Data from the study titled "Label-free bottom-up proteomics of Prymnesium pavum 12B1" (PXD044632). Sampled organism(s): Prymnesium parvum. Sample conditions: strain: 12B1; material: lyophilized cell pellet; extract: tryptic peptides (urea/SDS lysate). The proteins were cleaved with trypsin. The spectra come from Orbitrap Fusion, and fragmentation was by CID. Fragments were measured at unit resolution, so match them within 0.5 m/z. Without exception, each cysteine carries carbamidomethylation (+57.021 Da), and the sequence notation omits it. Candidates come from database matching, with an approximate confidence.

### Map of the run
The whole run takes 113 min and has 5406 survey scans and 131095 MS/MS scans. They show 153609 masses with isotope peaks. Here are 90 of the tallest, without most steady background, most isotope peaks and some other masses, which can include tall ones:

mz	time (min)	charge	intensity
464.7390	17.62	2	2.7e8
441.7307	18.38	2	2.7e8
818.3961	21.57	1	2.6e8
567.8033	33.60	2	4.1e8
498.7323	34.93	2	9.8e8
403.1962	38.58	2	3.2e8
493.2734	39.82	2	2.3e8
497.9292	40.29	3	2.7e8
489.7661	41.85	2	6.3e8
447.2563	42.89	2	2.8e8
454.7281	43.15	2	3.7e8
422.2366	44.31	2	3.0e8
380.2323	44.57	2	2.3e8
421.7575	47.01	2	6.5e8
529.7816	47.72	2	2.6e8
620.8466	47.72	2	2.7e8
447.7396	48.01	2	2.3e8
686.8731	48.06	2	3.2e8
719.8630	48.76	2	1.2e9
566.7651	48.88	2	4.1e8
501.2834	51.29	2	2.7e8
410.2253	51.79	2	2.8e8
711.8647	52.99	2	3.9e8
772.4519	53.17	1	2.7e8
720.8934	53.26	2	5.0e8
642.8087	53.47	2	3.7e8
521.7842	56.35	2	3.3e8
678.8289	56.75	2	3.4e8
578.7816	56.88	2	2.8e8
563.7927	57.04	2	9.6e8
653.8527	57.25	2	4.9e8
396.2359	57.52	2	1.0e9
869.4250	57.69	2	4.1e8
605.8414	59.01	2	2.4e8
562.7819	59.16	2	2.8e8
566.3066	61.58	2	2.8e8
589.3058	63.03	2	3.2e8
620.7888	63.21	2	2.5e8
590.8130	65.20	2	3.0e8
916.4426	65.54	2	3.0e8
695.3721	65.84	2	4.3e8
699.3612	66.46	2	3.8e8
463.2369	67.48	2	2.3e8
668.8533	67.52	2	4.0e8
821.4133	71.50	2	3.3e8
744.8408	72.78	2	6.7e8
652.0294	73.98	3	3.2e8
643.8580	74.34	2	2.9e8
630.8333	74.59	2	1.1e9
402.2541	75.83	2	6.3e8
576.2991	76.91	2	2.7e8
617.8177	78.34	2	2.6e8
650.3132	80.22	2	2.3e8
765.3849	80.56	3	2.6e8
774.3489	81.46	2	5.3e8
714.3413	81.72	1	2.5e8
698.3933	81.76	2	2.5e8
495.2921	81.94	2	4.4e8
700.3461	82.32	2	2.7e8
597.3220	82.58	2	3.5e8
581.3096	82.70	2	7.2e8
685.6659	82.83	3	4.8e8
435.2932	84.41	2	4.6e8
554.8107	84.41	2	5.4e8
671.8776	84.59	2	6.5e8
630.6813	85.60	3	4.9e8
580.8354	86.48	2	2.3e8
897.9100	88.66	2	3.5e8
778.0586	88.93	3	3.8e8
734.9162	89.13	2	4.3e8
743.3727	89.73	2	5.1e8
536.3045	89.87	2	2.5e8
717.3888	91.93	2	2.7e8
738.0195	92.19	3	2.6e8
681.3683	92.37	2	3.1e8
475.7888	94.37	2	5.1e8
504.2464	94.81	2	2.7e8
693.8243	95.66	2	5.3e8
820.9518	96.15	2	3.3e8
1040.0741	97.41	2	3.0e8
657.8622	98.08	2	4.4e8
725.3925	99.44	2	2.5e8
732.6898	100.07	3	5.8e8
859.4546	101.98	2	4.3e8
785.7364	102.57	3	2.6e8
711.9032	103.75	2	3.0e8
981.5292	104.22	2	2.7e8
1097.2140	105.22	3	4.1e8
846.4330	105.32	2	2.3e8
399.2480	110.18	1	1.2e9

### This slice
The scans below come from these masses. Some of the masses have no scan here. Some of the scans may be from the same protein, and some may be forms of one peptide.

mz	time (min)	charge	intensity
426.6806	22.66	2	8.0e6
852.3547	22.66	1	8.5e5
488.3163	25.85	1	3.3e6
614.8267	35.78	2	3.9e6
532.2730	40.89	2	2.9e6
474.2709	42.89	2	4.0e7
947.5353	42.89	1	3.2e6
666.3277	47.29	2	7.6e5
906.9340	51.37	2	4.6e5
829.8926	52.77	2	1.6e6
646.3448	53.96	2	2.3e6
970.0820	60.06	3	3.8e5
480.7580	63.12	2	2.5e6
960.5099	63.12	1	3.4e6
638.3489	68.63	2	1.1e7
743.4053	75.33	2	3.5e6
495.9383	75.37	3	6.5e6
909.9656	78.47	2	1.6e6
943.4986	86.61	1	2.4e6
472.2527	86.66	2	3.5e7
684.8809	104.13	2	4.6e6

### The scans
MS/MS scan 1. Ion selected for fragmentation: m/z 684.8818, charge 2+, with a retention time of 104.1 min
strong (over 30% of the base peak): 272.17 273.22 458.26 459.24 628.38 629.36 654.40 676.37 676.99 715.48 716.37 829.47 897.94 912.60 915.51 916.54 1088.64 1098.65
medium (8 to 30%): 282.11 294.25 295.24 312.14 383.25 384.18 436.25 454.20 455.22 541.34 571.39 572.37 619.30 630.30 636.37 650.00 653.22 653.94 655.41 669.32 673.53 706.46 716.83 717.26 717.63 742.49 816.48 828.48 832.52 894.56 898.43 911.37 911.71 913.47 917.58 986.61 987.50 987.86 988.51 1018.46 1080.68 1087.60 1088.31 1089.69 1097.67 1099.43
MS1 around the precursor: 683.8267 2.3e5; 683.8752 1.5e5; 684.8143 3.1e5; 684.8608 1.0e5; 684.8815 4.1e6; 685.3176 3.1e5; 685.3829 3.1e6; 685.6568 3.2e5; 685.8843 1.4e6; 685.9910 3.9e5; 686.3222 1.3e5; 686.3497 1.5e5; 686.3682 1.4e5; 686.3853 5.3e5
Fragment annotation: y2 272.17; b3 282.11; b4 383.25; b5-H2O 436.25; b5 454.20; b5 M+1 455.22; y3 458.26; b6 541.34; y4 571.39; y5 628.38; b7-H2O 636.37; b7 654.40; b7 M+1 655.41; parent-H2O++ 676.37; y6 715.48; y7 828.48; y8 915.51; y9 986.61; y10 1087.60; b11 1097.67
Interpretation: APITASLSGLWPR
Match probability: 99%
Source protein: Uncharacterized protein (AB1Y20_005533, A0AB34J6U4)

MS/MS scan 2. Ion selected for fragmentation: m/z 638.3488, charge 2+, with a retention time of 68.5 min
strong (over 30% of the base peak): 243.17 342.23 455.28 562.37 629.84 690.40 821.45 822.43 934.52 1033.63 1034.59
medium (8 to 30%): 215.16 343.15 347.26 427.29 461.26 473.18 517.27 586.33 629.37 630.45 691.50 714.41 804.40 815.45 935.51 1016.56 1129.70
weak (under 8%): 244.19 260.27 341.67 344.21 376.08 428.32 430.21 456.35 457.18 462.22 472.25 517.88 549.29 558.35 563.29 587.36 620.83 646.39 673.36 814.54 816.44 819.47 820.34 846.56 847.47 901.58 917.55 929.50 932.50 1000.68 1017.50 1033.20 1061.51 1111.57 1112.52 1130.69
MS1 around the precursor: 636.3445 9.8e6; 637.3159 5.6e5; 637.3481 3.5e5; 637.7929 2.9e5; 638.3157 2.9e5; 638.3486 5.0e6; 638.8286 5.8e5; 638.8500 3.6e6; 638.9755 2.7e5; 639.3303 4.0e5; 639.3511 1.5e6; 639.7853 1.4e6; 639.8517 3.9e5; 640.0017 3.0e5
Fragment annotation: a2 215.16; b2 243.17; y2 260.27; b3 342.23; y3 347.26; a4 427.29; b4 455.28; b4 M+1 456.35; y4 461.26; y4 M+1 462.22; y9++ 517.27; a5 558.35; y5 562.37; y5 M+1 563.29; b5 586.33; b5 M+1 587.36; parent-H2O++ 629.84; y6-NH3 673.36; y6 690.40; y6 M+1 691.50; b6 714.41; y7-NH3 804.40; b7 815.45; b7 M+1 816.44; y7 821.45; y7 M+1 822.43; a8 901.58; y8-NH3 917.55; b8 929.50; y8 934.52; y8 M+1 935.51; b9 1016.56; b9 M+1 1017.50; y9 1033.63; y9 M+1 1034.59; b10-H2O 1111.57; b10 1129.70; b10 M+1 1130.69
Interpretation: LEVIMQTNSIK
Match probability: 99%
Source protein: Uncharacterized protein (AB1Y20_005533, A0AB34J6U4)

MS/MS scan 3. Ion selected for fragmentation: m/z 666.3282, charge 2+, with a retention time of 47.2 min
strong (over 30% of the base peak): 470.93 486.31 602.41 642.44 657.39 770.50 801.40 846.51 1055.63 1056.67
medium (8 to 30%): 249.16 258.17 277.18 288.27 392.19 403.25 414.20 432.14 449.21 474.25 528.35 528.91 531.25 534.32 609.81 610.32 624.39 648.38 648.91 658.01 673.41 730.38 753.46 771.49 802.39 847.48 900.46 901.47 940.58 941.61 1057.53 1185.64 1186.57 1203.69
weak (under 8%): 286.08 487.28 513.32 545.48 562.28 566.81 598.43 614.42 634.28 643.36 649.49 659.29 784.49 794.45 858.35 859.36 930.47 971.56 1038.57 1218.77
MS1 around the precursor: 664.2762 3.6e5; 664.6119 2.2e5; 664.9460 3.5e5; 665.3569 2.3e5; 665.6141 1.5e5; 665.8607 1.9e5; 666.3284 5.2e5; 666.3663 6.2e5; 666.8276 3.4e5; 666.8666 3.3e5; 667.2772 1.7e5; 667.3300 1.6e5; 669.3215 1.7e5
Fragment annotation: y2 288.27; y3 403.25; b5-H2O 414.20; b5 432.14; y4 474.25; y10++ 486.31; b6-H2O 513.32; y5-NH3 528.35; b6 531.25; y5 545.48; y6 602.41; parent-H2O++ 657.39; b7 659.29; y7 673.41; b8 730.38; y8-NH3 784.49; y8 801.40; y8 M+1 802.39; b10 858.35; b10 M+1 859.36; y9 900.46; y9 M+1 901.47; y10 971.56
Interpretation: SSDAAVQAGAADLR
Match probability: 99%
Source protein: Serine/threonine-protein phosphatase 1 regulatory subunit 10 (AB1Y20_008818, A0AB34IUY0)

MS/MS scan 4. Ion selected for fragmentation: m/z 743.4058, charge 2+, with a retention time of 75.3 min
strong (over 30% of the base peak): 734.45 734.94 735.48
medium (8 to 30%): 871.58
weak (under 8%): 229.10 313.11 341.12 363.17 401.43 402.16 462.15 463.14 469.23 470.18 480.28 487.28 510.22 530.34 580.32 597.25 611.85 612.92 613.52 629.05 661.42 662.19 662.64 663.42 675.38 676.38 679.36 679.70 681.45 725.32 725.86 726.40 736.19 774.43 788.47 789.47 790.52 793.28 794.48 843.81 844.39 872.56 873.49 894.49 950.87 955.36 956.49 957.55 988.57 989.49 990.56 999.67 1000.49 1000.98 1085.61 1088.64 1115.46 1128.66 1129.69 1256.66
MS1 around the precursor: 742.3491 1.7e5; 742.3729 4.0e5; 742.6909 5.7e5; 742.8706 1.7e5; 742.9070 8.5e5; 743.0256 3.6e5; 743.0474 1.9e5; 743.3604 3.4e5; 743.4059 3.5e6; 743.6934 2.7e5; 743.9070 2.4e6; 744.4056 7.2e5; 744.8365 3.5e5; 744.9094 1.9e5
Fragment annotation: b4-NH3 341.12; y3 401.43; b5-NH3 470.18; b5 487.28; y11++ 629.05; y5 661.42; parent-H2O++ 734.45; y7 871.58; y7 M+1 872.56; b9 956.49; b9 M+1 957.55; y8 999.67; y9 1128.66; y9 M+1 1129.69
Interpretation: QTGAEKPLMEILR
Match probability: 99%
Source protein: Uncharacterized protein (AB1Y20_005533, A0AB34J6U4)

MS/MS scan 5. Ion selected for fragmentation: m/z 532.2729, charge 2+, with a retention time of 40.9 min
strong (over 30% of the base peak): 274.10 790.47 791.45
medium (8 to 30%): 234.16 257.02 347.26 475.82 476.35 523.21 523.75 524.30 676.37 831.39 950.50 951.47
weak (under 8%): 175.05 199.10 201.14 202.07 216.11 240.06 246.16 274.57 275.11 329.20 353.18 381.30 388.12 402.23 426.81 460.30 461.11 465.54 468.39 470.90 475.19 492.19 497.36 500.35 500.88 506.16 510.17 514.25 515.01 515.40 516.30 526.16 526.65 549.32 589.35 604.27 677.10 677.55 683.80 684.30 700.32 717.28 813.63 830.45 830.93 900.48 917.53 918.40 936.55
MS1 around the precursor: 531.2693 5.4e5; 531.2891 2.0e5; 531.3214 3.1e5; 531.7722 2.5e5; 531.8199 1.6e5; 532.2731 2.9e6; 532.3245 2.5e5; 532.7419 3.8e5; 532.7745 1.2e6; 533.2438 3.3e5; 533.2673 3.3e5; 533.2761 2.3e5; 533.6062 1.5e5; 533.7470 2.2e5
Fragment annotation: y2-H2O 216.11; y2 234.16; a2 246.16; b2 274.10; y3-H2O 329.20; y3 347.26; b3 388.12; y4 460.30; y4 M+1 461.11; b4 475.19; y8++ 475.82; parent-H2O++ 523.21; y5 589.35; b5 604.27; y6 676.37; b6-NH3 700.32; b6 717.28; y7 790.47; y7 M+1 791.45; b7 830.45; b8-NH3 900.48; b8 917.53; y8 950.50; y8 M+1 951.47
Interpretation: ICNSELLSK
Match probability: 99%
Source protein: Uncharacterized protein (AB1Y20_004081, A0AB34J9I0)

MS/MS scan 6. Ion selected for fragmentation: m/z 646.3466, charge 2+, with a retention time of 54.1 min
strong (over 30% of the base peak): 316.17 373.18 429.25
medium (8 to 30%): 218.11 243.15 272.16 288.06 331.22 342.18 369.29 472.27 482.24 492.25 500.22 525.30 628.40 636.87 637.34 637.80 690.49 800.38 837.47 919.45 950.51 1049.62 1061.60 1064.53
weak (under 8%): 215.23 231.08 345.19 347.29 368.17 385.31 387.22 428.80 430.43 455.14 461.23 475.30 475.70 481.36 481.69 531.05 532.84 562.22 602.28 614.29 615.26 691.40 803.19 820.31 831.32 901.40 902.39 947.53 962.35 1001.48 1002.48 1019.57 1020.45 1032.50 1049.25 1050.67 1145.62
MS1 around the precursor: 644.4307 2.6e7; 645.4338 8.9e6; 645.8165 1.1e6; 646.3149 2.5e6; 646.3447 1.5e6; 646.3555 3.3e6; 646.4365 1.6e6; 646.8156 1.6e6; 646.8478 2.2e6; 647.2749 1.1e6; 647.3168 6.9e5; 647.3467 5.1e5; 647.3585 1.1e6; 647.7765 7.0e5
Compared with scan 2, the neutral mass is about 16.00 Da heavier. Shared peaks include scan 2's b2, b3, y3, y4 and y6. Moved by the same mass: that scan's b5 to 602.28, b7 to 831.32, b9 to 1032.50, b10 to 1145.62, y7 to 837.47.
Fragment annotation: a2 215.23; b2 243.15; b3 342.18; y3 347.29; y4 461.23; y9++ 525.30; b5 602.28; parent-H2O++ 637.34; y6 690.49; y6 M+1 691.40; b7 831.32; y7 837.47; y8 950.51; b9 1032.50; y9 1049.62; y9 M+1 1050.67; b10 1145.62
Interpretation: LEVIM[Oxidation]QTNSIK
Match probability: 99%
Source protein: Uncharacterized protein (AB1Y20_005533, A0AB34J6U4)

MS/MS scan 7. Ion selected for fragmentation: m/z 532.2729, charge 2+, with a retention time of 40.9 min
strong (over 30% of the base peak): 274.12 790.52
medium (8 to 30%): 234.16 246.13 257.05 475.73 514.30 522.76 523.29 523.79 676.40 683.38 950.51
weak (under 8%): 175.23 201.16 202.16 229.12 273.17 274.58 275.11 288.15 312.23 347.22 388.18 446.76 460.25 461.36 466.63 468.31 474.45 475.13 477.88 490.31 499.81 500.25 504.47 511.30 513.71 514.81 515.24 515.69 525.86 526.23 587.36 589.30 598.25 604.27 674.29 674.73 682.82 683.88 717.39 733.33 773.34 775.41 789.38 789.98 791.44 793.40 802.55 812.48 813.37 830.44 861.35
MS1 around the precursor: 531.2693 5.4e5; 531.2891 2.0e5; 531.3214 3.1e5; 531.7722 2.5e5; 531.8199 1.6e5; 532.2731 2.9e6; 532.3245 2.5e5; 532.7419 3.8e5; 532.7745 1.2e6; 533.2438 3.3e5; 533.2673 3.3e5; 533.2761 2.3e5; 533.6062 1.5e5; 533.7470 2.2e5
The same precursor as scan 5 and at about the same time. Shared peaks include that scan's y2, y3, y4, y5, y6, y7, y8 and y8++.
Fragment annotation: y2 234.16; a2 246.13; b2 274.12; y3 347.22; b3 388.18; y4 460.25; y8++ 475.73; parent-H2O++ 523.29; y5 589.30; b5 604.27; y6 676.40; b6 717.39; y7-NH3 773.34; y7 790.52; y7 M+1 791.44; b7-NH3 813.37; b7 830.44; y8 950.51
Interpretation: ICNSELLSK
Match probability: 99%
Source protein: Uncharacterized protein (AB1Y20_004081, A0AB34J9I0)

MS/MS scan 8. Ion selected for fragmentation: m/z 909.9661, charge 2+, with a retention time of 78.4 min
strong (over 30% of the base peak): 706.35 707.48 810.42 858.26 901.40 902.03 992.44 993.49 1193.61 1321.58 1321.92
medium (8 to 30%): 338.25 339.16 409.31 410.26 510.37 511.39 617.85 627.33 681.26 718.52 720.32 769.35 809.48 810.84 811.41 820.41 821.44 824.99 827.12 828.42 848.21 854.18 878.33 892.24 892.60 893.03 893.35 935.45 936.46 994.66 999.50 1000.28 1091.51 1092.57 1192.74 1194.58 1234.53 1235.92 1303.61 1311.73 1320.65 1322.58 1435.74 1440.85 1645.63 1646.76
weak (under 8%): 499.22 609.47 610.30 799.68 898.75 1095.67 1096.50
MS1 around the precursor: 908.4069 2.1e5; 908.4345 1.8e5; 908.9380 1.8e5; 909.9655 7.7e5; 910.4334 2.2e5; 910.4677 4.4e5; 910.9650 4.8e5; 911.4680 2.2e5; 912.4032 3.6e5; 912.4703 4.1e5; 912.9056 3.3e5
Fragment annotation: y2 338.25; y3 409.31; b6 499.22; y4 510.37; b7 627.33; y6 706.35; b9-H2O 809.48; b9-NH3 810.42; y7 820.41; y7 M+1 821.44; y16++ 824.99; y8 935.45; y8 M+1 936.46; y9 992.44; b11 999.50; y10 1091.51; b12-H2O 1095.67; b12-NH3 1096.50; b13-NH3 1193.61; b13-NH3 M+1 1194.58; y12-NH3 1303.61; y12 1320.65
Interpretation: LGGSAIQTVGDNPVTAYR
Match probability: 99%
Source protein: Uncharacterized protein (AB1Y20_005533, A0AB34J6U4)

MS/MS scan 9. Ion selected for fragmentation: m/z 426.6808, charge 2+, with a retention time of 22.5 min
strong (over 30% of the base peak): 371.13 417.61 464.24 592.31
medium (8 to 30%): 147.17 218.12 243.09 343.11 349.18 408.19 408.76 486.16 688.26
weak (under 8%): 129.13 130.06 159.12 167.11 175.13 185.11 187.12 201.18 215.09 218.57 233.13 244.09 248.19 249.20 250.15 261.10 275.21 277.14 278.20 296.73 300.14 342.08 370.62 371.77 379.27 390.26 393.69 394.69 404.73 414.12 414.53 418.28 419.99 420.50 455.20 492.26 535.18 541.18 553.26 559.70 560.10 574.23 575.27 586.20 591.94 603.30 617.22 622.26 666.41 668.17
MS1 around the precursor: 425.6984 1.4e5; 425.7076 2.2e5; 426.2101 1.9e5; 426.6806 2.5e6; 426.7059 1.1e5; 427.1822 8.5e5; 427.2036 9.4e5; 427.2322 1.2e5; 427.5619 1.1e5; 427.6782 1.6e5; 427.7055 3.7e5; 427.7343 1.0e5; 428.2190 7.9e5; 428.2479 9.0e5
Fragment annotation: y1 147.17; y2 218.12; a2 233.13; b2-H2O 243.09; b2 261.10; y6++ 296.73; b3-H2O 300.14; y3 349.18; b4-H2O 371.13; parent-H2O++ 417.61; y4 464.24; b5-H2O 486.16; y5 535.18; y6-H2O 574.23; y6-NH3 575.27; y6 592.31; b6-H2O 617.22; b7-H2O 688.26
Interpretation: EMGADMAK
Match probability: 99%
Source protein: Uncharacterized protein (AB1Y20_005533, A0AB34J6U4)

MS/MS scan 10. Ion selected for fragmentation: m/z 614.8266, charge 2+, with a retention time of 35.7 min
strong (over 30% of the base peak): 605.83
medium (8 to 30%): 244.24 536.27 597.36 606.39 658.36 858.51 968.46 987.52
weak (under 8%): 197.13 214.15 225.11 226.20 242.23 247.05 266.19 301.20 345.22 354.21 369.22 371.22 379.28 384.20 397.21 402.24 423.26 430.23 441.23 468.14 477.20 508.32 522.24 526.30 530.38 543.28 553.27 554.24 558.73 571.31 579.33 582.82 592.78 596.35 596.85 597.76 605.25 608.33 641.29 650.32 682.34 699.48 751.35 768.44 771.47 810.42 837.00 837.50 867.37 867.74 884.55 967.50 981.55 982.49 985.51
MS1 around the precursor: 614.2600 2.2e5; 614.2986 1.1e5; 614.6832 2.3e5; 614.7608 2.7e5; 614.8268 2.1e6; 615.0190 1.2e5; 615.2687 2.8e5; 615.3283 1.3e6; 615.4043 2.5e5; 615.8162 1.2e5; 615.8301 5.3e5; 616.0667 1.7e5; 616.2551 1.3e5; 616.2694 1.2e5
Fragment annotation: b2-NH3 225.11; b2 242.23; y2 244.24; y3 345.22; b3-NH3 354.21; b3 371.22; y4-H2O 384.20; y4 402.24; b4-NH3 441.23; y5 530.38; b5-NH3 554.24; parent-H2O++ 605.83; y6 658.36; y7 771.47; b7-NH3 810.42; y8 858.51; b8-NH3 867.37; b9-NH3 968.46; b9 985.51; y9 987.52
Interpretation: QLESIQQGTPK
Match probability: 99%
Source protein: Uncharacterized protein (AB1Y20_004081, A0AB34J9I0)

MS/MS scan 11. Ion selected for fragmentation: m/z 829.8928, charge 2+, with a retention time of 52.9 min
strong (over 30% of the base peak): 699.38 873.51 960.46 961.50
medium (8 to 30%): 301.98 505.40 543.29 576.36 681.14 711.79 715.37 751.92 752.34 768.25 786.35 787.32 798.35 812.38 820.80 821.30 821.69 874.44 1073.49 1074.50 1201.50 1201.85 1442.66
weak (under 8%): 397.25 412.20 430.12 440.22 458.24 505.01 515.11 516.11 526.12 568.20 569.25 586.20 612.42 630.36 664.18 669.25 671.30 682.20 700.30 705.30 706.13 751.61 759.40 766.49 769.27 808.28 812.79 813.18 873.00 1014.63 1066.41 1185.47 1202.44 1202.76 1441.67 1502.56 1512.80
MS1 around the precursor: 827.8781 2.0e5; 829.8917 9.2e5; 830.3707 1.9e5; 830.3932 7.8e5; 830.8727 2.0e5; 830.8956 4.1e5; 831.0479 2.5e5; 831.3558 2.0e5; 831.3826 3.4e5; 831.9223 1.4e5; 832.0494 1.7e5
Fragment annotation: a5 430.12; b5-H2O 440.22; b5 458.24; y5 505.40; b6-H2O 568.20; y6 576.36; b6 586.20; a7 671.30; b7 699.38; b7 M+1 700.30; y7 705.30; y15++ 752.34; y8-NH3 759.40; b8-H2O 768.25; b8 786.35; b8 M+1 787.32; parent-H2O++ 820.80; y9 873.51; y9 M+1 874.44; y10 960.46; y10 M+1 961.50; b11-NH3 1066.41; y11 1073.49; y12 1201.50; b15 1441.67; b16 1512.80
Interpretation: GVN[Deamidated]GEQLSPAEASAEAK
Match probability: 99%
Source protein: Uncharacterized protein (AB1Y20_005533, A0AB34J6U4)

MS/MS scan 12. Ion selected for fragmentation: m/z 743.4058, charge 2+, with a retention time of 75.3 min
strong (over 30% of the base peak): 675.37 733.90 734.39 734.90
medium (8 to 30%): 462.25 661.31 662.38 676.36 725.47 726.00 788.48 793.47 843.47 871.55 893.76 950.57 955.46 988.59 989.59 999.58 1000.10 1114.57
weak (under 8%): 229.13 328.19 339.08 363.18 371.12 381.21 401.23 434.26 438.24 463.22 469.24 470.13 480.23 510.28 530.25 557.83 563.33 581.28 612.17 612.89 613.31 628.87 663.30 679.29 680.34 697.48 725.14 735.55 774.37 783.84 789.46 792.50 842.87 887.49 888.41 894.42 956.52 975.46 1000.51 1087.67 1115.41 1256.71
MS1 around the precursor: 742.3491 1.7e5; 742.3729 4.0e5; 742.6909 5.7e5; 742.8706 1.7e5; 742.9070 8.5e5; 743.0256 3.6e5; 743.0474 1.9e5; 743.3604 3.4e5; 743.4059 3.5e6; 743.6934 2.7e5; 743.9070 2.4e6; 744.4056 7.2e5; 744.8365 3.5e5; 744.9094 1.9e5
The same precursor as scan 4 and at about the same time. Recurring here: that scan's y3, y5, y7, y8 and y11++.
Fragment annotation: y3 401.23; b5-H2O 469.24; b5-NH3 470.13; y4 530.25; y11++ 628.87; y5 661.31; parent-H2O++ 734.90; y6 774.37; y7 871.55; y8 999.58; y11 1256.71
Interpretation: QTGAEKPLMEILR
Match probability: 99%
Source protein: Uncharacterized protein (AB1Y20_005533, A0AB34J6U4)

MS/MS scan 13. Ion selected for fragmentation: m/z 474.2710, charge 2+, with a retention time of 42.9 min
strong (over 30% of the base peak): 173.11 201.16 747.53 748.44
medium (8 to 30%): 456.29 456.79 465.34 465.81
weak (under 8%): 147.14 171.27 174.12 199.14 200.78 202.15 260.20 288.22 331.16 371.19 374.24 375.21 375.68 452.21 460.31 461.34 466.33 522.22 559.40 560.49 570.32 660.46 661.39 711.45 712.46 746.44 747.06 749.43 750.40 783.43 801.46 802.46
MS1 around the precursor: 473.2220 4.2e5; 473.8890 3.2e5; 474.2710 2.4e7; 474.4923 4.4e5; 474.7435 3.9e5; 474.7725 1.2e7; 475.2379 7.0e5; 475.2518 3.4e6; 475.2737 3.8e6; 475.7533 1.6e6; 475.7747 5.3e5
Fragment annotation: y1 147.14; a2 173.11; b2 201.16; b3 288.22; b4-H2O 371.19; parent-H2O++ 465.34; y5 559.40; y5 M+1 560.49; y6 660.46; y6 M+1 661.39; y7 747.53; y7 M+1 748.44; b8-H2O 783.43; b8 801.46; b8 M+1 802.46
Interpretation: SISTVEAIK
Match probability: 99%
Source protein: Uncharacterized protein (AB1Y20_005533, A0AB34J6U4)

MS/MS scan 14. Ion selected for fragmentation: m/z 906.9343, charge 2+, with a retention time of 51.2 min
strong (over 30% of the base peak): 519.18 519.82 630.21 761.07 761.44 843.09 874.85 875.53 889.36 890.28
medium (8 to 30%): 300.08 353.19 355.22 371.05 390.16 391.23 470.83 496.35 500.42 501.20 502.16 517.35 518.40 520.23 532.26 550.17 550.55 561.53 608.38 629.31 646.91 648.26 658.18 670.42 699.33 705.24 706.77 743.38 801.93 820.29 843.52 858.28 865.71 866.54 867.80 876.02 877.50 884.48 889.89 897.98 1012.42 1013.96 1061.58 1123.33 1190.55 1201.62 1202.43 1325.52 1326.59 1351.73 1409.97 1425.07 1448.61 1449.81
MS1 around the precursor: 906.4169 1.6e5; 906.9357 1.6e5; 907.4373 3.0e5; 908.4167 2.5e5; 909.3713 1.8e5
Fragment annotation: b4-H2O 371.05; y6 608.38; b7-H2O 670.42; y8 884.48; parent-H2O++ 897.98; y9 1012.42; y12 1325.52; y12 M+1 1326.59; b14 1448.61; b14 M+1 1449.81
Interpretation: SISTVEAIKEM[Oxidation]GADM[Oxidation]AK
Match probability: 90%
Source protein: Uncharacterized protein (AB1Y20_005533, A0AB34J6U4)

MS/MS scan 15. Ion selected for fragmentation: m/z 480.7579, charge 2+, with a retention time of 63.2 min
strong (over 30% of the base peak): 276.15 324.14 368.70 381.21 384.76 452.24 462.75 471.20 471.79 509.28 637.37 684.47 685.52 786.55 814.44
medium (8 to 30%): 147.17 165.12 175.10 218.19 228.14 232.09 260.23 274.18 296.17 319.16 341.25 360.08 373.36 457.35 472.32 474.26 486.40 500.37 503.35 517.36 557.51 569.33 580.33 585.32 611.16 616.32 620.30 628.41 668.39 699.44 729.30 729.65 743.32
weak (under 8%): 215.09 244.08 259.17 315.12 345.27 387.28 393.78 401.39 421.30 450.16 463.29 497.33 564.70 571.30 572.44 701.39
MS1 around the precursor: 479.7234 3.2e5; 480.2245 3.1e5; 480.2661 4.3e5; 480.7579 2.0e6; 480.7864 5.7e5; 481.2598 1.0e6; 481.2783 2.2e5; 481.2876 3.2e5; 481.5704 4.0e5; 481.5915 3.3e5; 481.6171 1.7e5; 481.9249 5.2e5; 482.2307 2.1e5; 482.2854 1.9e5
Fragment annotation: y1 147.17; y2 218.19; a3 296.17; y5++ 319.16; b3 324.14; y6++ 368.70; y3 381.21; b4 452.24; parent-H2O++ 471.79; y4 509.28; b5 580.33; y5-NH3 620.30; y5 637.37; b6 743.32; b7 814.44
Interpretation: [Gln->pyro-Glu]-QLVQQYAK
Match probability: 98%
Source protein: Uncharacterized protein (AB1Y20_005533, A0AB34J6U4)

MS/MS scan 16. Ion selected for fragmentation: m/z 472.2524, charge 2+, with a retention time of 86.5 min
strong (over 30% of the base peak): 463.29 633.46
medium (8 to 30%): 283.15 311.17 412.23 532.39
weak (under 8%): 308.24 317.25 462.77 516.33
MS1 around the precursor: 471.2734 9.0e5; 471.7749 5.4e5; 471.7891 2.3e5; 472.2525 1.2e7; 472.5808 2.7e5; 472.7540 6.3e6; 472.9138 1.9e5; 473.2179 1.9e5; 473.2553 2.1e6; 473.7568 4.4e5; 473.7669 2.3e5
Fragment annotation: a2 283.15; y5-H2O++ 308.24; b2 311.17; y5++ 317.25; b3 412.23; parent-H2O++ 463.29; y4 532.39; y5 633.46
Interpretation: YFTPLFR
Match probability: 90%
Source protein: Uncharacterized protein (AB1Y20_005533, A0AB34J6U4)

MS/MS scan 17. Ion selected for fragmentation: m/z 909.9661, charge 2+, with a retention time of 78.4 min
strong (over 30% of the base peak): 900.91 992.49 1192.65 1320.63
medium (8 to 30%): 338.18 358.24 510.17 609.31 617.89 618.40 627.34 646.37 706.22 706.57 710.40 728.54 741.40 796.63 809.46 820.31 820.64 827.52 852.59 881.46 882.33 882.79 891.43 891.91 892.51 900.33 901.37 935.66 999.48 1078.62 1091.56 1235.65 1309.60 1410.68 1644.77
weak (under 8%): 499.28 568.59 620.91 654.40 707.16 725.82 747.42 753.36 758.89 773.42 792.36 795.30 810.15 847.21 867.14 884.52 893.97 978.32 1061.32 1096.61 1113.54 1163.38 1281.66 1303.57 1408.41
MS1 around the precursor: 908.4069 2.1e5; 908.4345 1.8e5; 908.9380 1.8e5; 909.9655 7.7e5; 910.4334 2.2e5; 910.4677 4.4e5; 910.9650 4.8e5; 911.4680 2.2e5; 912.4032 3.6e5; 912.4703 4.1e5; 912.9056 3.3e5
The same precursor as scan 8 and at about the same time. Recurring here: scan 8's y2, y4, y6, y7, y8, y9, y10 and y12.
Fragment annotation: y2 338.18; a5 358.24; b6 499.28; y4 510.17; y5 or b7-H2O 609.31; b7 627.34; y6 706.57; b8-H2O 710.40; b8 728.54; y15++ 796.63; b9-H2O 809.46; y7 820.31; b9 827.52; b10 884.52; parent-H2O++ 900.91; y8 935.66; y9 992.49; b11 999.48; y10 1091.56; b12-NH3 1096.61; b12 1113.54; y11 1192.65; a14 1281.66; y12-NH3 1303.57; b14 1309.60; y12 1320.63; b15 1410.68; b17 1644.77
Interpretation: LGGSAIQTVGDNPVTAYR
Match probability: 99%
Source protein: Uncharacterized protein (AB1Y20_005533, A0AB34J6U4)

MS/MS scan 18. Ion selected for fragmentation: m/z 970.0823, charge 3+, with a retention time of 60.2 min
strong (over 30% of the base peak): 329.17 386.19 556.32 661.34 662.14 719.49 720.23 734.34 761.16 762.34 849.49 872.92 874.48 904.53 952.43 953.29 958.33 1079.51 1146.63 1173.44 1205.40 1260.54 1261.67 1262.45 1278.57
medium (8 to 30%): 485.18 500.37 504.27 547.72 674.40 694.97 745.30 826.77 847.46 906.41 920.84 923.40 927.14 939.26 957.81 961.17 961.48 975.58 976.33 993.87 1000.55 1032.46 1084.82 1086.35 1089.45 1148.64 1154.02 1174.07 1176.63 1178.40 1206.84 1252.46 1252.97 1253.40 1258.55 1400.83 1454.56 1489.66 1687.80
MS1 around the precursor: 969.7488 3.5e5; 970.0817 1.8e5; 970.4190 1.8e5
Fragment annotation: y3 329.17; y4 386.19; y6 556.32; y7 719.49; b15++ 745.30; y8 847.46; y19++ 874.48; y9 904.53; y30+++ 927.14; y10 975.58; b22-NH3++ or b22-H2O++ 993.87; b10 1032.46; b11 1089.45; y12 1146.63; y26++ 1173.44; b25++ 1176.63; b26++ 1205.40; b27-H2O++ 1252.46; y14 1260.54; b15 1489.66
Interpretation: EFGNDGMSHGGATNNSAGGGNAGQYGLGPGR as its M+1 isotope
Match probability: 98%
Source protein: Serine/threonine-protein phosphatase 1 regulatory subunit 10 (AB1Y20_008818, A0AB34IUY0)

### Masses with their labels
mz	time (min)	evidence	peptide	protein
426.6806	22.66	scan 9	EMGADMAK	Uncharacterized protein (A0AB34J6U4)
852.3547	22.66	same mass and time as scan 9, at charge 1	EMGADMAK	Uncharacterized protein (A0AB34J6U4)
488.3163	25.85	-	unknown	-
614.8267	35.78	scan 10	QLESIQQGTPK	Uncharacterized protein (A0AB34J9I0)
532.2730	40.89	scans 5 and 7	ICNSELLSK	Uncharacterized protein (A0AB34J9I0)
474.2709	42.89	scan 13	SISTVEAIK	Uncharacterized protein (A0AB34J6U4)
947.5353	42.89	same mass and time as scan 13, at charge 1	SISTVEAIK	Uncharacterized protein (A0AB34J6U4)
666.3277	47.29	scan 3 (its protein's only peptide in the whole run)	SSDAAVQAGAADLR	Serine/threonine-protein phosphatase 1 regulatory subunit 10 (A0AB34IUY0) (rests on one peptide)
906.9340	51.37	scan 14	SISTVEAIKEM[Oxidation]GADM[Oxidation]AK	Uncharacterized protein (A0AB34J6U4)
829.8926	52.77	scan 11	GVN[Deamidated]GEQLSPAEASAEAK	Uncharacterized protein (A0AB34J6U4)
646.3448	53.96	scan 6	LEVIM[Oxidation]QTNSIK	Uncharacterized protein (A0AB34J6U4)
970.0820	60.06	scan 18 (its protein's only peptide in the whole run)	EFGNDGMSHGGATNNSAGGGNAGQYGLGPGR as its M+1 isotope	Serine/threonine-protein phosphatase 1 regulatory subunit 10 (A0AB34IUY0) (rests on one peptide)
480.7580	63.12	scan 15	[Gln->pyro-Glu]-QLVQQYAK	Uncharacterized protein (A0AB34J6U4)
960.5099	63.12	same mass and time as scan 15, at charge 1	[Gln->pyro-Glu]-QLVQQYAK	Uncharacterized protein (A0AB34J6U4)
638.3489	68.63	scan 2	LEVIMQTNSIK	Uncharacterized protein (A0AB34J6U4)
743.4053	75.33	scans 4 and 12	QTGAEKPLMEILR	Uncharacterized protein (A0AB34J6U4)
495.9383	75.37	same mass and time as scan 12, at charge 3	QTGAEKPLMEILR	Uncharacterized protein (A0AB34J6U4)
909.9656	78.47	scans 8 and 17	LGGSAIQTVGDNPVTAYR	Uncharacterized protein (A0AB34J6U4)
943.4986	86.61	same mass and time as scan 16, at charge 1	YFTPLFR	Uncharacterized protein (A0AB34J6U4)
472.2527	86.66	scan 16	YFTPLFR	Uncharacterized protein (A0AB34J6U4)
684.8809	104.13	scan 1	APITASLSGLWPR	Uncharacterized protein (A0AB34J6U4)

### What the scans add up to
- Scans 1, 2, 4, 6, 8, 9, 11, 12, 13, 14, 15, 16 and 17: 10 peptides of Uncharacterized protein (AB1Y20_005533, A0AB34J6U4). These scans cover residues 27-69, 75-87, 147-159, 165-171, 235-245 and 248-264 of its 311 residues.
- Scans 3 and 18: 2 peptides of Serine/threonine-protein phosphatase 1 regulatory subunit 10 (AB1Y20_008818, A0AB34IUY0). These scans cover residues 212-225 and 779-809 of its 825 residues.
- Scans 5, 7 and 10: 2 peptides of Uncharacterized protein (AB1Y20_004081, A0AB34J9I0). These scans cover residues 113-123 and 221-229 of its 264 residues.